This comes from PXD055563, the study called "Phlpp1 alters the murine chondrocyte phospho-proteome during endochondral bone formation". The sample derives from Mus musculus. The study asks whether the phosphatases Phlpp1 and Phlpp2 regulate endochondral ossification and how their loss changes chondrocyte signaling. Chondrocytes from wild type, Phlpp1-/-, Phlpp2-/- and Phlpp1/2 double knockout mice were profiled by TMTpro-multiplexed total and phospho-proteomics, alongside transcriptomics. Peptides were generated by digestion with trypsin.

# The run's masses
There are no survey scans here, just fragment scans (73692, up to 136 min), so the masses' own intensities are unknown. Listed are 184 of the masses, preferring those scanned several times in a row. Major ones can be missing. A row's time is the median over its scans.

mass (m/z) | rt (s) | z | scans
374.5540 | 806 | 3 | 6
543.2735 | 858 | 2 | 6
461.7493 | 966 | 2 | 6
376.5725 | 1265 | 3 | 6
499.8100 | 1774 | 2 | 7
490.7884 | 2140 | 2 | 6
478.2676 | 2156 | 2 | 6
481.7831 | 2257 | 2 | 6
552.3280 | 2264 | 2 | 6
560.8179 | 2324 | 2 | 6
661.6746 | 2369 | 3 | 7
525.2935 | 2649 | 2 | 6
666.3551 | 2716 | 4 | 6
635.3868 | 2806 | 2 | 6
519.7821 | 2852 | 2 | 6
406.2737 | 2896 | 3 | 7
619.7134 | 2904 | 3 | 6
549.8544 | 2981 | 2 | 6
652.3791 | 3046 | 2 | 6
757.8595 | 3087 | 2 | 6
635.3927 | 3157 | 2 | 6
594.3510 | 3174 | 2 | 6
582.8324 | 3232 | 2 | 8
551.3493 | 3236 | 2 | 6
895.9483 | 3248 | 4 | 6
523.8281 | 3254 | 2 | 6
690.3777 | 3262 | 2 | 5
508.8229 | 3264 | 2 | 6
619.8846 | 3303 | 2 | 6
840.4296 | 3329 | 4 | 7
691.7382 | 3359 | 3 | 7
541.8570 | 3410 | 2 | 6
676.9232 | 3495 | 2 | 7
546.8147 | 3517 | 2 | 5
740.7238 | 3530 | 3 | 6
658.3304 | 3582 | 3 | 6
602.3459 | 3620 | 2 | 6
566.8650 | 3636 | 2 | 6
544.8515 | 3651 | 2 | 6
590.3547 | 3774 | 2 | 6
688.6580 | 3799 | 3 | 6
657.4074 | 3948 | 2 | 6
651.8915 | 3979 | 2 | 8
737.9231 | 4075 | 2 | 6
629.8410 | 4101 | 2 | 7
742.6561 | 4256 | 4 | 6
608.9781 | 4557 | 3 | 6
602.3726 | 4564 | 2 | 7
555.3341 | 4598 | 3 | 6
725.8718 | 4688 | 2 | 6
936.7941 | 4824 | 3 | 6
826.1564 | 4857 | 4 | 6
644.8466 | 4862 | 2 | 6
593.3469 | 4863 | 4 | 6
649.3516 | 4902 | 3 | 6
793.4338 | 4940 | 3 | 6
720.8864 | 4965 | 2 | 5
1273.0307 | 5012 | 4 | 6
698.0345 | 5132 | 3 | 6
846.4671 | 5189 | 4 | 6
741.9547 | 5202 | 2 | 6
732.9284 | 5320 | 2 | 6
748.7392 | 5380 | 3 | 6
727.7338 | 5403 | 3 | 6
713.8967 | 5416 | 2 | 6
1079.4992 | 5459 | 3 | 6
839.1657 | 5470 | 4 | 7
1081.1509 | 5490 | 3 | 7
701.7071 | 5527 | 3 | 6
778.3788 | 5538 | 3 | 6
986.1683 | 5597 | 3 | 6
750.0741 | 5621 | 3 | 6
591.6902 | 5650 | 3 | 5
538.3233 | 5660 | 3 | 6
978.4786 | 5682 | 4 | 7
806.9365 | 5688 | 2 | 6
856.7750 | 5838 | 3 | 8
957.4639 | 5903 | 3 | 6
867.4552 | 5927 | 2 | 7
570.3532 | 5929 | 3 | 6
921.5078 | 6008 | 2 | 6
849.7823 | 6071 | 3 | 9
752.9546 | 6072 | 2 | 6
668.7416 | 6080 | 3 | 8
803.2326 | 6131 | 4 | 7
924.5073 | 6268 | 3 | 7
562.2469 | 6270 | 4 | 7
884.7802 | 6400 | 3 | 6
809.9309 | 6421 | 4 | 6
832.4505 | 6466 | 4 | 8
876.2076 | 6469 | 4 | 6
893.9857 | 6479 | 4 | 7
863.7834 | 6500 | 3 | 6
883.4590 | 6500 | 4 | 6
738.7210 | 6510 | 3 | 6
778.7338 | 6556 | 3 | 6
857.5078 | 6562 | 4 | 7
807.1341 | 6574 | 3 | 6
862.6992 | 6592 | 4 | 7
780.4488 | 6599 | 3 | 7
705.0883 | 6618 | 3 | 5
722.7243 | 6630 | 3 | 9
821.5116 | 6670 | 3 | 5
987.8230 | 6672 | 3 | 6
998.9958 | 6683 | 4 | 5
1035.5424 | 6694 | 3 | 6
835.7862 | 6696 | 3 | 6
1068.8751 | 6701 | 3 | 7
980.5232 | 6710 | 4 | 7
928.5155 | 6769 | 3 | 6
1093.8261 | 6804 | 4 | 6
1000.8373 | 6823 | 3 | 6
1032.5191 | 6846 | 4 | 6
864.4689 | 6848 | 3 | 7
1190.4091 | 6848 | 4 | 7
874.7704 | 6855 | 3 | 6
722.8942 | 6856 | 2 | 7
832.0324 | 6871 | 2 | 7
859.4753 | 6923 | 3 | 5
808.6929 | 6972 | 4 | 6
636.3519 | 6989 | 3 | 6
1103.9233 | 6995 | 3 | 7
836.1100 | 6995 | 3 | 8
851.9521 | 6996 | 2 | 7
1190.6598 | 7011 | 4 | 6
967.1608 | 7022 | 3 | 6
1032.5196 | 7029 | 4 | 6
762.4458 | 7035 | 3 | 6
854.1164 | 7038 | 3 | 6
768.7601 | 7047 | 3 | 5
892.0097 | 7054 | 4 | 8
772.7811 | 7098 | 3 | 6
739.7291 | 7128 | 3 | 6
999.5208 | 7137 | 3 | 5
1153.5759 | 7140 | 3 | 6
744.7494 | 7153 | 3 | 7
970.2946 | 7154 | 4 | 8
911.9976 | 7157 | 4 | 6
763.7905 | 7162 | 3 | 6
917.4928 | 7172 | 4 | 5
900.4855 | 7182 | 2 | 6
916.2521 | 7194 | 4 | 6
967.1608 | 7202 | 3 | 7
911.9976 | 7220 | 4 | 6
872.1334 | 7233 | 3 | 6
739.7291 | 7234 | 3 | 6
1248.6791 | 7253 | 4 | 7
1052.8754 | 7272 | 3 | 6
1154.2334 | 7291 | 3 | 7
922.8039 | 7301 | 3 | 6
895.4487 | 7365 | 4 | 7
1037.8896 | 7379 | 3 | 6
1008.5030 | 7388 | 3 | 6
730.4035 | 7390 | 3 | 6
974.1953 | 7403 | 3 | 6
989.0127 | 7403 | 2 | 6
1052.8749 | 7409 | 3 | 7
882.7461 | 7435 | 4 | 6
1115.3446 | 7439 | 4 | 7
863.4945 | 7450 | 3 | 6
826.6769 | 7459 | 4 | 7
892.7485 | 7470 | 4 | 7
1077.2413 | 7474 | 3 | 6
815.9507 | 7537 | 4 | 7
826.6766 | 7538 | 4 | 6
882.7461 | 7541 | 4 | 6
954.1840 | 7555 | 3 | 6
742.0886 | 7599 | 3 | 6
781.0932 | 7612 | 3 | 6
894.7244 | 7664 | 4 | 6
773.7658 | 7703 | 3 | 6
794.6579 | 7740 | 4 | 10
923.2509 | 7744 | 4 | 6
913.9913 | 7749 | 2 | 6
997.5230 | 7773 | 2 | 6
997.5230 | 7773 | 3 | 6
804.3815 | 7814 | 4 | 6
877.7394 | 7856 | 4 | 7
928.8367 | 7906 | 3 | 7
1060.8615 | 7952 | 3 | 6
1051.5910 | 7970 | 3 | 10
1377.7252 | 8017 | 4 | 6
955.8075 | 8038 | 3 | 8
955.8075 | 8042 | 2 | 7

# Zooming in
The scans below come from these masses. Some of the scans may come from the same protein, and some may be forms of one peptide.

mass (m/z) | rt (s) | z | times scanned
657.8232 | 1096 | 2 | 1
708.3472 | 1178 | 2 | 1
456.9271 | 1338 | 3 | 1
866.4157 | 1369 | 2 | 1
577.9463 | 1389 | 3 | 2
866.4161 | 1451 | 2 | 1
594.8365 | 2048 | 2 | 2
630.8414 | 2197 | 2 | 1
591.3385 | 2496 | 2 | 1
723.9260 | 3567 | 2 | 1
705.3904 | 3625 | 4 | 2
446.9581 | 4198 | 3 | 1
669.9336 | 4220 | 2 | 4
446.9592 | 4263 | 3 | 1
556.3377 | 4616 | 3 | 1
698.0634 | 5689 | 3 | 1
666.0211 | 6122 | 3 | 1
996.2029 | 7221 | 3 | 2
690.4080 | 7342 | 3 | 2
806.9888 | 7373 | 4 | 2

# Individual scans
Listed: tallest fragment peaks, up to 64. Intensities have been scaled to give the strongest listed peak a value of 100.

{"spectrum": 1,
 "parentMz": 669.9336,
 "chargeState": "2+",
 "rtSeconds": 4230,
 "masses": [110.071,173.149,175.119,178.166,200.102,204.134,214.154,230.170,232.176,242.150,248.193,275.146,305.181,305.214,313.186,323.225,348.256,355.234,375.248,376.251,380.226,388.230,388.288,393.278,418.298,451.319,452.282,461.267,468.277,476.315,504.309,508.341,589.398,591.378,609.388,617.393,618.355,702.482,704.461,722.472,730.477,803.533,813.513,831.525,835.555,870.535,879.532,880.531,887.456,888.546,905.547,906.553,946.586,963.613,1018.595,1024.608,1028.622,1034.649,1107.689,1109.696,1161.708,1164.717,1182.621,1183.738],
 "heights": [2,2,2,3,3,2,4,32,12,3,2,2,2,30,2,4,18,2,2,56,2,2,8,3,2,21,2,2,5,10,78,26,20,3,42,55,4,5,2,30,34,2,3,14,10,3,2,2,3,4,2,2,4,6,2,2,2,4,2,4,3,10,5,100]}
Peptide call: [TMTpro]-AQILTGK[TMTpro] [99%]
Protein: Integral membrane protein 2A (Itm2a, Q61500)
Ion assignments: 214.154 internal QI-28 | 242.150 internal QI | 305.214 cleaved tag | 348.256 a(1) | 355.234 internal QIL | 376.251 b(1) | 451.319 y(1) | 476.315 a(2) | 504.309 b(2) | 508.341 y(2) | 589.398 a(3) | 591.378 y(3)-18 | 609.388 y(3) | 617.393 b(3) | 702.482 a(4) | 704.461 y(4)-18 | 722.472 y(4) | 730.477 b(4) | 803.533 a(5) | 813.513 b(5)-18 | 831.525 b(5) | 835.555 y(5) | 870.535 b(6)-18 | 888.546 b(6) | 946.586 y(6)-17 | 963.613 y(6)

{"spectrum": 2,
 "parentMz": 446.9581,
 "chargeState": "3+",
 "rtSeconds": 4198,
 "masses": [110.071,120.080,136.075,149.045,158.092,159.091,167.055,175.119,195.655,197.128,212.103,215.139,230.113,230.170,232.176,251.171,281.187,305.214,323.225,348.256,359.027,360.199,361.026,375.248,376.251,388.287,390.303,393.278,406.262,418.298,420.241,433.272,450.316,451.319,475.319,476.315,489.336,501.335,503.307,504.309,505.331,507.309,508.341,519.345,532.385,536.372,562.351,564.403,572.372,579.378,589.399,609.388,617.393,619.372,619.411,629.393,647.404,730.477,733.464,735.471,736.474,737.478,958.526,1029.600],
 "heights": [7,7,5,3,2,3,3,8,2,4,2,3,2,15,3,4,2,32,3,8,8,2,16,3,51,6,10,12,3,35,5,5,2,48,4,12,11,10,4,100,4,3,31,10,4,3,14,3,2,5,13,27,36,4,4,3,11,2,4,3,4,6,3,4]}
Same neutral mass as scan 1, in a different charge state. Recurring here: scan 1's b(1), b(2), b(3), b(4), y(1), y(2) and y(3).
Peptide call: [TMTpro]-AQILTGK[TMTpro] [98%]
Protein: Integral membrane protein 2A (Itm2a, Q61500)
Ion assignments: 197.128 internal LT-18 | 215.139 internal LT | 305.214 cleaved tag | 348.256 a(1) | 376.251 b(1) | 451.319 y(1) | 476.315 a(2) | 504.309 b(2) | 508.341 y(2) | 589.399 a(3) | 609.388 y(3) | 617.393 b(3) | 730.477 b(4)

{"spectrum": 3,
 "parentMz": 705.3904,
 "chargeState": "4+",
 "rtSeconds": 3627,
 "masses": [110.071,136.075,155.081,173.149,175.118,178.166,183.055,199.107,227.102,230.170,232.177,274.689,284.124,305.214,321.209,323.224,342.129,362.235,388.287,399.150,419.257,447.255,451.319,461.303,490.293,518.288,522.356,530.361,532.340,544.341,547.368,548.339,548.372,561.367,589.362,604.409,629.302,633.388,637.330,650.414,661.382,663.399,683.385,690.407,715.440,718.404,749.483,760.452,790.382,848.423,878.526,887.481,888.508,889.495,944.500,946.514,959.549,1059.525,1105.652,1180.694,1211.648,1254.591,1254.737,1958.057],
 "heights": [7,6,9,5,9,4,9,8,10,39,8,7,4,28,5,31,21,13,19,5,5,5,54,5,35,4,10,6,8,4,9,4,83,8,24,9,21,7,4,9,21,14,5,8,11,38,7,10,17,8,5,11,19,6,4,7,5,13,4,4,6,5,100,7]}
Peptide call: [TMTpro]-GQVEPEDPK[TMTpro]GQVGPEDPK[TMTpro] [99%]
Protein: Opioid growth factor receptor (Ogfr, Q99PG2)
Ion assignments: 274.689 y(2)^2+ | 284.124 internal GPE | 305.214 cleaved tag | 342.129 internal PED | 362.235 b(1) | 399.150 internal GPED | 451.319 y(1) | 490.293 b(2) | 530.361 y(2)-18 | 548.372 y(2) | 561.367 a(3) | 589.362 b(3) | 663.399 y(3) | 690.407 a(4) | 715.440 internal PK[TMTpro]GQ | 718.404 b(4) | 887.481 b(11)^2+ | 889.495 y(5) | 944.500 b(6) | 946.514 y(6) | 1059.525 b(7)
Apparently also in the isolation window: [TMTpro]-GGLEVQAK[TMTpro], 2+, precursor 705.43. Ions: 419.257 b(2) | 522.356 y(2) | 532.340 b(3) | 650.414 y(3) | 661.382 b(4) | 749.483 y(4) | 760.452 b(5) | 878.526 y(5) | 888.508 b(6) | 959.549 b(7)

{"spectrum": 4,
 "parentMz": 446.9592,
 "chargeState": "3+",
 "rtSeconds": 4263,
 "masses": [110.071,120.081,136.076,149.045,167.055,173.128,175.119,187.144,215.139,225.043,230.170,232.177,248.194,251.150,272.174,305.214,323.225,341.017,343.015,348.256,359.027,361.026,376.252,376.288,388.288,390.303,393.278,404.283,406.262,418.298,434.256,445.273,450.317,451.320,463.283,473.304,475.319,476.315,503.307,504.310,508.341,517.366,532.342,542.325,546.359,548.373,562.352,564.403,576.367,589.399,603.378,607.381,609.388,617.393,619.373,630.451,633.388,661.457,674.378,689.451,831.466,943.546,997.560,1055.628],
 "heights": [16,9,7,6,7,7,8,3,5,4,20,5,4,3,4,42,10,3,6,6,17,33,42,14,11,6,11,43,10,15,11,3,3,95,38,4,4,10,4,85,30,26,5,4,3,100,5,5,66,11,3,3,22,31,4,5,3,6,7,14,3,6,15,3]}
Same neutral mass as scan 1, at another charge. Shared peaks include that scan's b(1), b(2), b(3), y(1), y(2) and y(3).
Peptide call: [TMTpro]-AQILTGK[TMTpro] [98%]
Protein: Integral membrane protein 2A (Itm2a, Q61500)
Ion assignments: 305.214 cleaved tag | 348.256 a(1) | 376.252 b(1) | 451.320 y(1) | 473.304 y(6)-18^2+ | 476.315 a(2) | 504.310 b(2) | 508.341 y(2) | 589.399 a(3) | 609.388 y(3) | 617.393 b(3)

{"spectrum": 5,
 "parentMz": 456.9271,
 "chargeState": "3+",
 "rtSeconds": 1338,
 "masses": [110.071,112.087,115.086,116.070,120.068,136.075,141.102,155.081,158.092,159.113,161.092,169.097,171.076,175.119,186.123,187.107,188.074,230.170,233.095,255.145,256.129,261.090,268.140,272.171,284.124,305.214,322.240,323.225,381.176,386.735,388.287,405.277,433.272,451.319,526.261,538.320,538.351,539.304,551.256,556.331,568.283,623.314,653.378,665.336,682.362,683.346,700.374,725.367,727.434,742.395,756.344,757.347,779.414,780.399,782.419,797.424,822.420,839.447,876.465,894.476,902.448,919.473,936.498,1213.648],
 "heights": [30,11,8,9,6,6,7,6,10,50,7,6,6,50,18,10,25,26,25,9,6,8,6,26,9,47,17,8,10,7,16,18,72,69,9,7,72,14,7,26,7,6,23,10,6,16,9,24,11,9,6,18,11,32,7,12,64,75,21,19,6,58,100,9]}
Peptide call: [TMTpro]-QPPGEQRPR [98%]
Protein: Beta-1,4-galactosyltransferase 1 (B4galt1, P15535)
Ion assignments: 112.087 R-17 immonium | 155.081 internal PG | 158.092 y(1)-17 | 175.119 y(1) | 255.145 y(2)-17 | 272.171 y(2) | 284.124 internal PGE | 305.214 cleaved tag | 381.176 internal PPGE | 405.277 a(1) | 433.272 b(1) | 538.320 y(4)-18 | 539.304 y(4)-17 | 556.331 y(4) | 568.283 internal PGEQR | 665.336 internal PPGEQR | 725.367 y(6)-17 | 742.395 y(6) | 822.420 y(7)-17 | 839.447 y(7) | 919.473 y(8)-17 | 936.498 y(8)

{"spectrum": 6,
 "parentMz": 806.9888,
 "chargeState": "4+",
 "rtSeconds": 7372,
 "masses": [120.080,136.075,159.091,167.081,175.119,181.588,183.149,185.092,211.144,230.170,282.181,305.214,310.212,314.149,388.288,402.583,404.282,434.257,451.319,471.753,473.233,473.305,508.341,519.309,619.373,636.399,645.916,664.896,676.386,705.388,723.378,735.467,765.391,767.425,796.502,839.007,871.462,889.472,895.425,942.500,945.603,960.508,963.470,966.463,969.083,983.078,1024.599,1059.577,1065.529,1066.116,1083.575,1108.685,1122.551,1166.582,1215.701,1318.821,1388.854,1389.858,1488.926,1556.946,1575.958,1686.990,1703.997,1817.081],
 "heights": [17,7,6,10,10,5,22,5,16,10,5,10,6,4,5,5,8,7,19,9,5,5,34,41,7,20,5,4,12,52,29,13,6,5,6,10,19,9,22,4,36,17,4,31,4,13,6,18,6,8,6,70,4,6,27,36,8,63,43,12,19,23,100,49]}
Peptide call: [TMTpro]-EIEK[TMTpro]PIAVSELFTTLPIVQGK[TMTpro] [99%]
Protein: Ribonuclease P protein subunit p30 (Rpp30, O88796)
Ion assignments: 120.080 F immonium | 183.149 internal PI-28 | 211.144 internal PI | 282.181 internal PIA | 305.214 cleaved tag | 310.212 internal PIV | 434.257 b(1) | 451.319 y(1) | 473.305 y(6)^2+ | 508.341 y(2) | 619.373 y(3)-17 | 636.399 y(3) | 676.386 b(3) | 735.467 y(4) | 945.603 y(6) | 983.078 b(12)^2+ | 1024.599 b(13)-18^2+ | 1108.685 b(4) | 1318.821 b(6) | 1389.858 b(7) | 1488.926 b(8) | 1575.958 b(9) | 1686.990 b(10)-18

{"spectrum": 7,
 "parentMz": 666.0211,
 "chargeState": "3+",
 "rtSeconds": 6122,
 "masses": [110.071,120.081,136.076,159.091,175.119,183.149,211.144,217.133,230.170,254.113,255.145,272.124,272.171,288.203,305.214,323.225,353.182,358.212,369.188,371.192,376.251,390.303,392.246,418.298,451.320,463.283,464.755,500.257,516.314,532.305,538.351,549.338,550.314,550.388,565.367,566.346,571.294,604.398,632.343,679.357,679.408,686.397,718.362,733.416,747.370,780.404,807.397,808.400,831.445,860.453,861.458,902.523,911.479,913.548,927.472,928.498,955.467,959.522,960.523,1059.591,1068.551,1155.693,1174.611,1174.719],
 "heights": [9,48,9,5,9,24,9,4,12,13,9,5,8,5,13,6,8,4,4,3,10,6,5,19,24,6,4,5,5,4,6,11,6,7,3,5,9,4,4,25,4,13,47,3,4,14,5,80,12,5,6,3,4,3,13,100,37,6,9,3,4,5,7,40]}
Peptide call: [TMTpro]-ASSEEFIPIFANNPR [99%]
Protein: Vacuolar protein sorting-associated protein 11 homolog (Vps11, Q91W86)
Ion assignments: 120.081 F immonium | 175.119 y(1) | 183.149 internal IP-28 | 211.144 internal IP | 255.145 y(2)-17 | 272.171 y(2) | 305.214 cleaved tag | 358.212 internal FIP | 369.188 y(3)-17 | 376.251 b(1) | 463.283 b(2) | 464.755 y(8)^2+ | 500.257 y(4) | 532.305 b(3)-18 | 550.314 b(3) | 571.294 y(5) | 679.357 b(4) | 718.362 y(6) | 780.404 a(5) | 808.400 b(5) | 831.445 y(7) | 911.479 y(8)-17 | 927.472 a(6) | 928.498 y(8) | 955.467 b(6) | 1068.551 b(7)

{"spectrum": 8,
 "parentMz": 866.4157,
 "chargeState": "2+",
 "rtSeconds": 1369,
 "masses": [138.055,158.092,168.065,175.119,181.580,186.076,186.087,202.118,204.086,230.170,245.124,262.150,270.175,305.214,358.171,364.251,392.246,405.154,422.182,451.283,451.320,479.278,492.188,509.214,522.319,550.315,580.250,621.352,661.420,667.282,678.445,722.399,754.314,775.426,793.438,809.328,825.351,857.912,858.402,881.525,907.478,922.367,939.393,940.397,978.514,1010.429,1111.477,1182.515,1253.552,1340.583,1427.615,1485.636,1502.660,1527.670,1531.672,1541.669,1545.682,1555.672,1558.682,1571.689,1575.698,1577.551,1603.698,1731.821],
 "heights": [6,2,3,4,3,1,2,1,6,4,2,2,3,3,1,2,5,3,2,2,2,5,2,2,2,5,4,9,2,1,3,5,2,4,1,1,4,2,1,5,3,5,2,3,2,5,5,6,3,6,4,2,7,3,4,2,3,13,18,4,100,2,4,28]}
Peptide call: [TMTpro]-SSAATANASSASC[Carbamidomethyl]SR [99%]
Protein: Cytoskeleton-associated protein 4 (Ckap4, Q8BMK4)
Ion assignments: 158.092 y(1)-17 | 175.119 y(1) | 245.124 y(2)-17 | 262.150 y(2) | 305.214 cleaved tag | 358.171 internal ATAN | 364.251 a(1) | 392.246 b(1) | 405.154 y(3)-17 | 422.182 y(3) | 451.283 a(2) | 479.278 b(2) | 492.188 y(4)-17 | 509.214 y(4) | 522.319 a(3) | 550.315 b(3) | 580.250 y(5) | 621.352 b(4) | 667.282 y(6) | 722.399 b(5) | 754.314 y(7) | 775.426 b(6)-18 | 793.438 b(6) | 825.351 y(8) | 907.478 b(7) | 922.367 y(9)-17 | 939.393 y(9) | 978.514 b(8) | 1010.429 y(10) | 1111.477 y(11) | 1182.515 y(12) | 1253.552 y(13) | 1340.583 y(14) | 1731.821 p

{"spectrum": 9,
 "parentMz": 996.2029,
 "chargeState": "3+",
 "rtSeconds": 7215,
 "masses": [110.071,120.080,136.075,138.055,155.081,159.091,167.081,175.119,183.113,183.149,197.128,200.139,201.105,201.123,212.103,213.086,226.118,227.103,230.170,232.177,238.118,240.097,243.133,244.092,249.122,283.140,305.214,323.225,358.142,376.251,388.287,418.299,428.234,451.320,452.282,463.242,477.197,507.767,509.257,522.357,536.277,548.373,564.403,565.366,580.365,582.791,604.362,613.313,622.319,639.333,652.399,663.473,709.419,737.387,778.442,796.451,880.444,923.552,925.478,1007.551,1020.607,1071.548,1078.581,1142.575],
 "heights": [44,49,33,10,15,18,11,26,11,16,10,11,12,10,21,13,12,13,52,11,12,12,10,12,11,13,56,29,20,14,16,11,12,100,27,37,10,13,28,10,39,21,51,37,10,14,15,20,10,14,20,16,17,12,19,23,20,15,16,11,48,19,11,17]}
Peptide call: [TMTpro]-FISGSM[Oxidation]AGATAQTFIYPMEVLK[TMTpro] [99%]
Protein: Mitochondrial adenyl nucleotide antiporter SLC25A24 (Slc25a24, Q8BMD8)
Ion assignments: 120.080 F immonium | 136.075 Y immonium | 305.214 cleaved tag | 358.142 internal PME | 451.320 y(1) | 452.282 b(1) | 564.403 y(2) | 565.366 b(2) | 652.399 b(3) | 663.473 y(3) | 709.419 b(4) | 778.442 b(5)-18 | 796.451 b(5) | 923.552 y(5) | 925.478 b(6)-18 | 1007.551 b(8)-64 | 1020.607 y(6) | 1071.548 b(8) | 1078.581 b(9)-64 | 1142.575 b(9)

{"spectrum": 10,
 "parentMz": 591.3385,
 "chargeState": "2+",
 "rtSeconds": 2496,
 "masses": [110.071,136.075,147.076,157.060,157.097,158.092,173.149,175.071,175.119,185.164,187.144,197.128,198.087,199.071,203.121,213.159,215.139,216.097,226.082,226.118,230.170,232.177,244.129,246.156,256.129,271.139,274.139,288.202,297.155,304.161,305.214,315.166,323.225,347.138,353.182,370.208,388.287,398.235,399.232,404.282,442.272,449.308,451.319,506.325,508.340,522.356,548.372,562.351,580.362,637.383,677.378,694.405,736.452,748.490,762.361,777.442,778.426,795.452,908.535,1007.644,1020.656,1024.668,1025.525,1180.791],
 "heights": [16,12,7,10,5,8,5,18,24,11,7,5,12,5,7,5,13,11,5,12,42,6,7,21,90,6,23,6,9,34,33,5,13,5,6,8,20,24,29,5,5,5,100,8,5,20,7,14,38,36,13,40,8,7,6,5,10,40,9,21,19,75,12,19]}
Peptide call: SSVLTNEK[TMTpro] [99%]
Protein: Sorbin and SH3 domain-containing protein 1 (Sorbs1, Q62417)
Ion assignments: 147.076 a(2) | 157.060 b(2)-18 | 175.071 b(2) | 256.129 b(3)-18 | 274.139 b(3) | 305.214 cleaved tag | 451.319 y(1) | 562.351 y(2)-18 | 580.362 y(2) | 677.378 y(3)-17 | 694.405 y(3) | 777.442 y(4)-18 | 778.426 y(4)-17 | 795.452 y(4) | 908.535 y(5)

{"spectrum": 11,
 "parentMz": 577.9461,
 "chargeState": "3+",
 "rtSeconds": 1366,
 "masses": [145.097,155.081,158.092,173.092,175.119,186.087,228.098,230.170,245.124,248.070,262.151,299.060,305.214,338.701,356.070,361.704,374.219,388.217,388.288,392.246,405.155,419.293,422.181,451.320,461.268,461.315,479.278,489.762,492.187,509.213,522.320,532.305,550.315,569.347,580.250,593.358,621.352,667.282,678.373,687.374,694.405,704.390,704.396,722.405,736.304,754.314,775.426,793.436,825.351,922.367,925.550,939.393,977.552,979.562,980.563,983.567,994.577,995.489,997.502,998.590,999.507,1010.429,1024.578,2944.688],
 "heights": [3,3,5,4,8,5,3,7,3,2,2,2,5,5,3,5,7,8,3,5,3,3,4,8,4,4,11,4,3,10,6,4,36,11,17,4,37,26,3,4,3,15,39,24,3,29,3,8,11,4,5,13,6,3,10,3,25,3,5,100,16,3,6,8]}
The same neutral mass as scan 8, in a different charge state and at about the same time. Recurring here: scan 8's y(3), y(4), y(5), y(6), y(7), y(8), y(9) and y(10).
Peptide call: [TMTpro]-SSAATANASSASC[Carbamidomethyl]SR [99%]
Protein: Cytoskeleton-associated protein 4 (Ckap4, Q8BMK4)
Ion assignments: 145.097 internal AT-28 | 155.081 internal AT-18 | 158.092 y(1)-17 | 173.092 internal AT | 175.119 y(1) | 186.087 internal AN | 245.124 y(2)-17 | 248.070 internal SC[Carbamidomethyl] | 262.151 y(2) | 305.214 cleaved tag | 392.246 b(1) | 405.155 y(3)-17 | 422.181 y(3) | 461.268 b(2)-18 | 479.278 b(2) | 492.187 y(4)-17 | 509.213 y(4) | 522.320 a(3) | 532.305 b(3)-18 | 550.315 b(3) | 580.250 y(5) | 593.358 a(4) | 621.352 b(4) | 667.282 y(6) | 694.405 a(5) | 704.390 b(5)-18 | 722.405 b(5) | 736.304 y(7)-18 | 754.314 y(7) | 775.426 b(6)-18 | 793.436 b(6) | 825.351 y(8) | 922.367 y(9)-17 | 939.393 y(9) | 1010.429 y(10)

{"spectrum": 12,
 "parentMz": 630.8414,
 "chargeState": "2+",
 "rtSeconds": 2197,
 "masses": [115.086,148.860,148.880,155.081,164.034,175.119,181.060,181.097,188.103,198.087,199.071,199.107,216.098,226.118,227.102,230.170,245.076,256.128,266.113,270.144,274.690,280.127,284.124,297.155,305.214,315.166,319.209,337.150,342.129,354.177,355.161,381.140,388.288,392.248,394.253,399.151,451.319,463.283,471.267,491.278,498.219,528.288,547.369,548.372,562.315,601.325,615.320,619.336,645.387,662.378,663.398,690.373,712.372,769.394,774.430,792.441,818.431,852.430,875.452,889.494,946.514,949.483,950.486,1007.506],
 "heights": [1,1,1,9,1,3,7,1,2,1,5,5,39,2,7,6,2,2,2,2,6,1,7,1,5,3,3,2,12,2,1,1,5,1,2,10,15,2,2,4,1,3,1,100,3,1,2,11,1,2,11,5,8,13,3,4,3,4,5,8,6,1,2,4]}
Peptide call: SQVGPEDPK[TMTpro] [99%]
Protein: Opioid growth factor receptor (Ogfr, Q99PG2)
Ion assignments: 155.081 internal GP | 188.103 a(2) | 198.087 b(2)-18 | 199.071 b(2)-17 | 199.107 internal PE-28 | 216.098 b(2) | 227.102 internal PE | 245.076 internal ED | 266.113 internal GPE-18 | 284.124 internal GPE | 297.155 b(3)-18 | 305.214 cleaved tag | 315.166 b(3) | 342.129 internal PED | 354.177 b(4)-18 | 355.161 b(4)-17 | 399.151 internal GPED | 451.319 y(1) | 548.372 y(2) | 645.387 y(3)-18 | 663.398 y(3) | 774.430 y(4)-18 | 792.441 y(4) | 889.494 y(5) | 946.514 y(6)

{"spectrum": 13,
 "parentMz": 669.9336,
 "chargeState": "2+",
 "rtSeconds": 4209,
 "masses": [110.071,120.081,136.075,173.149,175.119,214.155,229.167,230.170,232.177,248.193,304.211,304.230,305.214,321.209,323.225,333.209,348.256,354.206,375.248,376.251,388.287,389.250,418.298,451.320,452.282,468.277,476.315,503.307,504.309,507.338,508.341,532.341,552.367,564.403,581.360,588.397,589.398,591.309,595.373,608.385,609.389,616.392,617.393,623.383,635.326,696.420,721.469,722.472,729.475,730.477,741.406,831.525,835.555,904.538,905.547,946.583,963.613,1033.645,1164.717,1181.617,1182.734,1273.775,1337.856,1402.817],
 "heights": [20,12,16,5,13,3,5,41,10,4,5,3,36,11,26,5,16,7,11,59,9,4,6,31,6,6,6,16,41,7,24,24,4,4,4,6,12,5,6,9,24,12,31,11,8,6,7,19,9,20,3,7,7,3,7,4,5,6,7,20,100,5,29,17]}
The same precursor as scan 1 and at about the same time. The peaks in common include that scan's b(4), b(5), y(1), y(2), y(3), y(4), y(5) and y(6).
Peptide call: [TMTpro]-AQILTGK[TMTpro] [99%]
Protein: Integral membrane protein 2A (Itm2a, Q61500)
Ion assignments: 305.214 cleaved tag | 348.256 a(1) | 376.251 b(1) | 451.320 y(1) | 476.315 a(2) | 504.309 b(2) | 508.341 y(2) | 589.398 a(3) | 609.389 y(3) | 617.393 b(3) | 722.472 y(4) | 730.477 b(4) | 831.525 b(5) | 835.555 y(5) | 946.583 y(6)-17 | 963.613 y(6)

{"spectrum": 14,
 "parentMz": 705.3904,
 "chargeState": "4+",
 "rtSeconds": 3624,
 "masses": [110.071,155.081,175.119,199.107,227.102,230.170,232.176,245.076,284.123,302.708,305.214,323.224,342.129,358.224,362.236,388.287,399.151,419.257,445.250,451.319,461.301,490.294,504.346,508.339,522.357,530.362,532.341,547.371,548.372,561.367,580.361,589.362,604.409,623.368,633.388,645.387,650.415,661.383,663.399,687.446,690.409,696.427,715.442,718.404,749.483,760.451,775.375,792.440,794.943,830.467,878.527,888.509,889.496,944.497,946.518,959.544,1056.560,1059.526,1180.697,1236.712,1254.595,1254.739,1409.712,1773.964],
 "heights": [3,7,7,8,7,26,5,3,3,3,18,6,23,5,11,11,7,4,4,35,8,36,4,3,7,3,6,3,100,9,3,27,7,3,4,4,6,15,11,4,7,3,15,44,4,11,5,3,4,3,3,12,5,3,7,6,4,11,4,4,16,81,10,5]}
Same precursor as scan 3 and at about the same time. The peaks in common include that scan's b(4), b(6), b(7), y(1), y(2), y(3), y(5) and y(6).
Peptide call: [TMTpro]-GQVEPEDPK[TMTpro]GQVGPEDPK[TMTpro] [99%]
Protein: Opioid growth factor receptor (Ogfr, Q99PG2)
Ion assignments: 155.081 internal GP | 199.107 internal EP-28 | 227.102 internal EP | 245.076 internal ED | 284.123 internal GPE | 305.214 cleaved tag | 342.129 internal PED | 362.236 b(1) | 399.151 internal GPED | 445.250 y(5)^2+ | 451.319 y(1) | 490.294 b(2) | 530.362 y(2)-18 | 548.372 y(2) | 561.367 a(3) | 589.362 b(3) | 645.387 y(3)-18 | 663.399 y(3) | 690.409 a(4) | 715.442 internal PK[TMTpro]GQ | 718.404 b(4) | 792.440 y(4) | 794.943 b(9)^2+ | 889.496 y(5) | 944.497 b(6) | 946.518 y(6) | 1059.526 b(7) | 1773.964 b(11)
Apparently also in the isolation window: [TMTpro]-GGLEVQAK[TMTpro], 2+, precursor 705.43. Ions: 419.257 b(2) | 522.357 y(2) | 532.341 b(3) | 650.415 y(3) | 661.383 b(4) | 749.483 y(4) | 760.451 b(5) | 878.527 y(5) | 888.509 b(6) | 959.544 b(7)

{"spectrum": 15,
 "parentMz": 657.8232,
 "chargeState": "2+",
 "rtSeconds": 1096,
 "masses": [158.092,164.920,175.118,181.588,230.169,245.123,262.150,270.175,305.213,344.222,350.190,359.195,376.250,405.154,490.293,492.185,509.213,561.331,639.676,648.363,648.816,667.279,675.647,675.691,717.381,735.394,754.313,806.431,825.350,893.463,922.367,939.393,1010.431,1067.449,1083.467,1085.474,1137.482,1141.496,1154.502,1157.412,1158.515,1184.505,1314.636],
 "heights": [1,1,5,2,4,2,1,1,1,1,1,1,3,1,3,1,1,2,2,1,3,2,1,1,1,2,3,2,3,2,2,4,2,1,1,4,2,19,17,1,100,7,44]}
Against scan 11, the neutral mass is about 417.18 Da lighter. Shared peaks include scan 11's y(1), y(2), y(4), y(6), y(7), y(8) and y(9). Moved by the same mass: that scan's b(6) to 376.250 (b(1) here).
Peptide call: [TMTpro]-ANASSASC[Carbamidomethyl]SR [99%]
Protein: Cytoskeleton-associated protein 4 (Ckap4, Q8BMK4)
Ion assignments: 158.092 y(1)-17 | 175.118 y(1) | 245.123 y(2)-17 | 262.150 y(2) | 305.213 cleaved tag | 376.250 b(1) | 405.154 y(3)-17 | 490.293 b(2) | 492.185 y(4)-17 | 509.213 y(4) | 561.331 b(3) | 648.363 b(4) | 648.816 p-18^2+ | 667.279 y(6) | 717.381 b(5)-18 | 735.394 b(5) | 754.313 y(7) | 806.431 b(6) | 825.350 y(8) | 893.463 b(7) | 922.367 y(9)-17 | 939.393 y(9) | 1314.636 p

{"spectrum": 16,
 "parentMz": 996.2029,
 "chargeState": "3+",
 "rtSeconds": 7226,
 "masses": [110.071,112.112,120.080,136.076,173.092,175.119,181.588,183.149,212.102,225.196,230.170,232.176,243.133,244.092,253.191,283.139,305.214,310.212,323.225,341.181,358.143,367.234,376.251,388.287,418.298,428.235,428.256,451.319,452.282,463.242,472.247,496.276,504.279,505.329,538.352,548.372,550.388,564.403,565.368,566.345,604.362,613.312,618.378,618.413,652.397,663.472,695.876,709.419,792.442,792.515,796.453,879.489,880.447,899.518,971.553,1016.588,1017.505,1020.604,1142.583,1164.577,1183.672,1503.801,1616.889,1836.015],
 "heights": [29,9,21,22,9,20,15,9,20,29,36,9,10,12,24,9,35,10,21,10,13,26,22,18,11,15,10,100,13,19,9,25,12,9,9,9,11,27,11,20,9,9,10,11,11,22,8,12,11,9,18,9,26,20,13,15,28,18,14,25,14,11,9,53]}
Same precursor as scan 9 and at about the same time. The peaks in common include scan 9's b(3), b(4), b(5), b(9), y(1), y(2), y(3) and y(6).
Peptide call: [TMTpro]-FISGSM[Oxidation]AGATAQTFIYPMEVLK[TMTpro] [99%]
Protein: Mitochondrial adenyl nucleotide antiporter SLC25A24 (Slc25a24, Q8BMD8)
Ion assignments: 120.080 F immonium | 136.076 Y immonium | 305.214 cleaved tag | 358.143 internal PME | 451.319 y(1) | 452.282 b(1) | 564.403 y(2) | 565.368 b(2) | 652.397 b(3) | 663.472 y(3) | 709.419 b(4) | 792.515 y(4) | 796.453 b(5) | 879.489 b(6)-64 | 1020.604 y(6) | 1142.583 b(9) | 1183.672 y(7)

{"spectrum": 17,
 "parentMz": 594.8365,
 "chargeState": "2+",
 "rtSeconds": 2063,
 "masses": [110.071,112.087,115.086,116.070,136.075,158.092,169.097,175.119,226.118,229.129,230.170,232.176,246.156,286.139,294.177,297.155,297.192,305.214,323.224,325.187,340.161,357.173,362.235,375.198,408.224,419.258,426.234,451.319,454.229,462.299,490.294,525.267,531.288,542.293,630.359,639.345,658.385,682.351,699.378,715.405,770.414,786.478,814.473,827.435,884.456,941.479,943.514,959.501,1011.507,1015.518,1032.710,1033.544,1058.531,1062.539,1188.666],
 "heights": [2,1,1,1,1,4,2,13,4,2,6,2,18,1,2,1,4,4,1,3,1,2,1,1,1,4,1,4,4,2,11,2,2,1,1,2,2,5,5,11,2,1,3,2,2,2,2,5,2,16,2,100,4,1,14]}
Peptide call: [TMTpro]-GGAPAGVEAR [99%]
Protein: Mitochondrial carrier homolog 1 (Mtch1, Q791T5)
Ion assignments: 112.087 R-17 immonium | 158.092 y(1)-17 | 175.119 y(1) | 226.118 internal GAP | 229.129 y(2)-17 | 246.156 y(2) | 286.139 internal GVE | 297.155 internal GAPA | 305.214 cleaved tag | 325.187 internal PAGV | 362.235 b(1) | 375.198 y(3) | 419.258 b(2) | 454.229 internal PAGVE | 462.299 a(3) | 490.294 b(3) | 525.267 internal PAGVEA | 531.288 y(5) | 658.385 b(5) | 682.351 y(7)-17 | 699.378 y(7) | 715.405 b(6) | 770.414 y(8) | 786.478 a(7) | 814.473 b(7) | 827.435 y(9) | 943.514 b(8) | 1188.666 p

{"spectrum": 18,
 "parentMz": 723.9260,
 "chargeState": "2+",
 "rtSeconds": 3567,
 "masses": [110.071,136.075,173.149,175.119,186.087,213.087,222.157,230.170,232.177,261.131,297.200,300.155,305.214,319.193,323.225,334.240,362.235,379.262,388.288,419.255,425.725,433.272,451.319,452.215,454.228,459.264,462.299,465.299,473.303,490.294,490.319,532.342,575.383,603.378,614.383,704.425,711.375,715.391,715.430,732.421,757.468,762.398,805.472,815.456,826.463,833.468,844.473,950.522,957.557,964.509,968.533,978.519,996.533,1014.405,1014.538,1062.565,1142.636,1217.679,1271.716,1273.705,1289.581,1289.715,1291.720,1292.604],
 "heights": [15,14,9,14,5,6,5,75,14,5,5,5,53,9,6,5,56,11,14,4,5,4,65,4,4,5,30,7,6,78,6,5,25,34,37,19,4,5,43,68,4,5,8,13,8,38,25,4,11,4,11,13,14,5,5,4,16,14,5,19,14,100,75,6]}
Peptide call: [TMTpro]-GQLETYK[TMTpro] [99%]
Protein: Protein Hook homolog 3 (Hook3, Q8BUK6)
Ion assignments: 136.075 Y immonium | 305.214 cleaved tag | 334.240 a(1) | 362.235 b(1) | 451.319 y(1) | 462.299 a(2) | 490.294 b(2) | 575.383 a(3) | 603.378 b(3) | 614.383 y(2) | 704.425 a(4) | 715.391 b(4)-17 | 715.430 y(3) | 732.421 b(4) | 805.472 a(5) | 815.456 b(5)-18 | 826.463 y(4)-18 | 833.468 b(5) | 844.473 y(4) | 957.557 y(5) | 968.533 a(6) | 978.519 b(6)-18 | 996.533 b(6)

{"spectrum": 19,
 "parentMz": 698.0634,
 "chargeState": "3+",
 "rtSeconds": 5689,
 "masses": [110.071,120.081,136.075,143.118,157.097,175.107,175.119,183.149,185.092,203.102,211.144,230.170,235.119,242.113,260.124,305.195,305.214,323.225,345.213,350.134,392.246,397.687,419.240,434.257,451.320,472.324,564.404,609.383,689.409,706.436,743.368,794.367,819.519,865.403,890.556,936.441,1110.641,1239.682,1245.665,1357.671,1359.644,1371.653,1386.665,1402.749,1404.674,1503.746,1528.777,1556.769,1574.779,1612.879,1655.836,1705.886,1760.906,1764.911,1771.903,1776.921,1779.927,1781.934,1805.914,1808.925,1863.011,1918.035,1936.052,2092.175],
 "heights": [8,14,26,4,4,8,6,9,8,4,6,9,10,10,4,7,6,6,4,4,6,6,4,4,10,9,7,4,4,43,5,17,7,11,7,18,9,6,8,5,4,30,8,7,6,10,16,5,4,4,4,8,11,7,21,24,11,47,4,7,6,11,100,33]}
Peptide call: unassigned

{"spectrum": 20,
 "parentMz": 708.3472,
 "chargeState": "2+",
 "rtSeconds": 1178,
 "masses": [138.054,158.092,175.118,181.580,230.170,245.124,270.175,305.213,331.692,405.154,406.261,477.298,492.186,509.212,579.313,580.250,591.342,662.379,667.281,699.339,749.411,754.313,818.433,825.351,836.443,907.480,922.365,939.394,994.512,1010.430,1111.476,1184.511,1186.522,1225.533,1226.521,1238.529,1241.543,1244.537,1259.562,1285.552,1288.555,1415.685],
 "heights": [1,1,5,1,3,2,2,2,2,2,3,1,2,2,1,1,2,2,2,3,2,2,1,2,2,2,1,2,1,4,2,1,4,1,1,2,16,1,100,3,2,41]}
Relative to scan 15, the neutral mass is about 101.05 Da heavier. Recurring here: scan 15's y(1), y(4), y(6), y(7), y(8) and y(9). Moved by the same mass: scan 15's b(1) to 477.298 (b(2) here), b(2) to 591.342 (b(3) here), b(3) to 662.379 (b(4) here), b(4) to 749.411 (b(5) here), b(5) to 836.443 (b(6) here).
Peptide call: [TMTpro]-TANASSASC[Carbamidomethyl]SR [99%]
Protein: Cytoskeleton-associated protein 4 (Ckap4, Q8BMK4)
Ion assignments: 158.092 y(1)-17 | 175.118 y(1) | 245.124 y(2)-17 | 305.213 cleaved tag | 405.154 y(3)-17 | 406.261 b(1) | 477.298 b(2) | 492.186 y(4)-17 | 509.212 y(4) | 580.250 y(5) | 591.342 b(3) | 662.379 b(4) | 667.281 y(6) | 699.339 p-18^2+ | 749.411 b(5) | 754.313 y(7) | 818.433 b(6)-18 | 825.351 y(8) | 836.443 b(6) | 907.480 b(7) | 922.365 y(9)-17 | 939.394 y(9) | 994.512 b(8) | 1010.430 y(10) | 1415.685 p

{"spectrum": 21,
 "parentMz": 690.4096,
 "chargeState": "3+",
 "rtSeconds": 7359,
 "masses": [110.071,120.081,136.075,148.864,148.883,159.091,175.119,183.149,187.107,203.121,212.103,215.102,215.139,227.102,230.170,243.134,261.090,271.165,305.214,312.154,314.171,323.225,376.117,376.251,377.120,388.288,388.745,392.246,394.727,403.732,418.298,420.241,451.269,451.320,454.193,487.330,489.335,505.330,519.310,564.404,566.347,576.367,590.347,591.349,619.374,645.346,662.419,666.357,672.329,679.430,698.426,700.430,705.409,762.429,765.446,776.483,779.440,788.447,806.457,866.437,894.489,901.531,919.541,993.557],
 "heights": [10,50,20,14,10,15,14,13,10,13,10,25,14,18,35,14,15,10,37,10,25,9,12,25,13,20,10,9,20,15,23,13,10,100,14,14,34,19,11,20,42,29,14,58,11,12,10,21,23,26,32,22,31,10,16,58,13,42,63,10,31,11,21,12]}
Peptide call: [TMTpro]-SLAETILNFPLDK[TMTpro] [99%]
Protein: Exonuclease 3'-5' domain-containing protein 2 (Exd2, Q8VEG4)
Ion assignments: 120.081 F immonium | 305.214 cleaved tag | 314.171 internal LAE | 388.745 y(4)^2+ | 392.246 b(1) | 451.320 y(1) | 505.330 b(2) | 566.347 y(2) | 576.367 b(3) | 679.430 y(3) | 705.409 b(4) | 776.483 y(4) | 788.447 b(5)-18 | 806.457 b(5) | 901.531 b(6)-18 | 919.541 b(6)

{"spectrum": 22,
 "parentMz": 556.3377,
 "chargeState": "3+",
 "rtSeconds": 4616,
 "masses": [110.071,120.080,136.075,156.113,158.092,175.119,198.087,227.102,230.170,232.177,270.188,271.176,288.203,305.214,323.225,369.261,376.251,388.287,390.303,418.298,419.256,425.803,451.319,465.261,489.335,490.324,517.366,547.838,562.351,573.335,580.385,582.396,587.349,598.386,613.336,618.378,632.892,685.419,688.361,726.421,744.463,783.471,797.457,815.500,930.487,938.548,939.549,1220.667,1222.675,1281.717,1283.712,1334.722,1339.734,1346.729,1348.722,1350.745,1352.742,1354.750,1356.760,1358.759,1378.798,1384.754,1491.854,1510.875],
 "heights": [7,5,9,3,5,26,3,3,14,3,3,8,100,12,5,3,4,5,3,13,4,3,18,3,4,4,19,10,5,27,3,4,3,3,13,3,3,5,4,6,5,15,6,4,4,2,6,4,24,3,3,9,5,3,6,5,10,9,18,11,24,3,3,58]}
Peptide call: [TMTpro]-K[TMTpro]LEDLGDLR [99%]
Protein: Protein Hook homolog 3 (Hook3, Q8BUK6)
Ion assignments: 158.092 y(1)-17 | 175.119 y(1) | 271.176 y(2)-17 | 288.203 y(2) | 305.214 cleaved tag | 369.261 b(1)^2+ | 425.803 b(2)^2+ | 490.324 b(3)^2+ | 547.838 b(4)^2+ | 573.335 y(5) | 632.892 b(6)^2+ | 688.361 y(6) | 930.487 y(8)

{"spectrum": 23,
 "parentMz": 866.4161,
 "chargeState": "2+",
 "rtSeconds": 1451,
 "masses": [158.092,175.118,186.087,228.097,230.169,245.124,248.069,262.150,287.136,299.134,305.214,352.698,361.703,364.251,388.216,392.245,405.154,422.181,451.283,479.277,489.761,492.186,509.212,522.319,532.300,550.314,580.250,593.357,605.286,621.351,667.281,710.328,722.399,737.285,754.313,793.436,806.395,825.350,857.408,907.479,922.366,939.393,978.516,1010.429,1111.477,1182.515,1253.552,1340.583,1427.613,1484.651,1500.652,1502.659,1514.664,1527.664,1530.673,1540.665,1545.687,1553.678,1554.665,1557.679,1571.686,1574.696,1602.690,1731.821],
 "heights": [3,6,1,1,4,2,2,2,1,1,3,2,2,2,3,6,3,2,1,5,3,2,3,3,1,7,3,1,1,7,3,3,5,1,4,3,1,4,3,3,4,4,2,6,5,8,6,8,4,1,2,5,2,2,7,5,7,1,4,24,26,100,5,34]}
Same precursor as scan 8. The peaks in common include that scan's y(7), y(8), y(9), y(10), y(11), y(12), y(13) and y(14).
Peptide call: [TMTpro]-SSAATANASSASC[Carbamidomethyl]SR [99%]
Protein: Cytoskeleton-associated protein 4 (Ckap4, Q8BMK4)
Ion assignments: 158.092 y(1)-17 | 175.118 y(1) | 245.124 y(2)-17 | 262.150 y(2) | 287.136 internal TAN | 305.214 cleaved tag | 364.251 a(1) | 392.245 b(1) | 405.154 y(3)-17 | 422.181 y(3) | 451.283 a(2) | 479.277 b(2) | 492.186 y(4)-17 | 509.212 y(4) | 522.319 a(3) | 532.300 b(3)-18 | 550.314 b(3) | 580.250 y(5) | 593.357 a(4) | 621.351 b(4) | 667.281 y(6) | 722.399 b(5) | 737.285 y(7)-17 | 754.313 y(7) | 793.436 b(6) | 825.350 y(8) | 857.408 p-18^2+ | 907.479 b(7) | 922.366 y(9)-17 | 939.393 y(9) | 978.516 b(8) | 1010.429 y(10) | 1111.477 y(11) | 1182.515 y(12) | 1253.552 y(13) | 1340.583 y(14) | 1731.821 p

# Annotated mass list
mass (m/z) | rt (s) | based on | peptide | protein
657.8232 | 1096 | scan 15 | [TMTpro]-ANASSASC[Carbamidomethyl]SR | Ckap4
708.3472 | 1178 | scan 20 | [TMTpro]-TANASSASC[Carbamidomethyl]SR | Ckap4
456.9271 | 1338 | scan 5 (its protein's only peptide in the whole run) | [TMTpro]-QPPGEQRPR | B4galt1 (rests on one peptide)
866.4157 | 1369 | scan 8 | [TMTpro]-SSAATANASSASC[Carbamidomethyl]SR | Ckap4
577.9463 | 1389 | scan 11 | [TMTpro]-SSAATANASSASC[Carbamidomethyl]SR | Ckap4
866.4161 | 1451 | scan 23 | [TMTpro]-SSAATANASSASC[Carbamidomethyl]SR | Ckap4
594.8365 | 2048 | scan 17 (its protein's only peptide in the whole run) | [TMTpro]-GGAPAGVEAR | Mtch1 (rests on one peptide)
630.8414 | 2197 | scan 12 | SQVGPEDPK[TMTpro] | Ogfr
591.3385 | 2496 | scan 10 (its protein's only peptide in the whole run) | SSVLTNEK[TMTpro] | Sorbs1 (rests on one peptide)
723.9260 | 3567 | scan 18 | [TMTpro]-GQLETYK[TMTpro] | Hook3
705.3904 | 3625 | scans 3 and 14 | [TMTpro]-GQVEPEDPK[TMTpro]GQVGPEDPK[TMTpro] | Ogfr
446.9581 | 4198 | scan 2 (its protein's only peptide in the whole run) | [TMTpro]-AQILTGK[TMTpro] | Itm2a (rests on one peptide)
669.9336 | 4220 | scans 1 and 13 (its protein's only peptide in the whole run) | [TMTpro]-AQILTGK[TMTpro] | Itm2a (rests on one peptide)
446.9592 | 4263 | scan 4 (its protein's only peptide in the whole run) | [TMTpro]-AQILTGK[TMTpro] | Itm2a (rests on one peptide)
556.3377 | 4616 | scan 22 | [TMTpro]-K[TMTpro]LEDLGDLR | Hook3
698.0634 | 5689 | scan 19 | no label | -
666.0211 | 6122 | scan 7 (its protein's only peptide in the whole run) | [TMTpro]-ASSEEFIPIFANNPR | Vps11 (rests on one peptide)
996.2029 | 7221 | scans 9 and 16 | [TMTpro]-FISGSM[Oxidation]AGATAQTFIYPMEVLK[TMTpro] | Slc25a24
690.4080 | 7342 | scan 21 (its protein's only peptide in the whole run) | [TMTpro]-SLAETILNFPLDK[TMTpro] | Exd2 (rests on one peptide)
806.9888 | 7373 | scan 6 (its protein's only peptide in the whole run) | [TMTpro]-EIEK[TMTpro]PIAVSELFTTLPIVQGK[TMTpro] | Rpp30 (rests on one peptide)

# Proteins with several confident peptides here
- Scans 3, 12 and 14: 2 peptides of Opioid growth factor receptor (Ogfr, Q99PG2). These scans cover residues 473-481 and 509-526 of its 633 residues.
- Scans 8, 11, 15, 20 and 23: 3 peptides of Cytoskeleton-associated protein 4 (Ckap4, Q8BMK4). These scans cover residues 67-81 of its 575 residues.
- Scans 18 and 22: 2 peptides of Protein Hook homolog 3 (Hook3, Q8BUK6). These scans cover residues 326-334 and 366-372 of its 718 residues.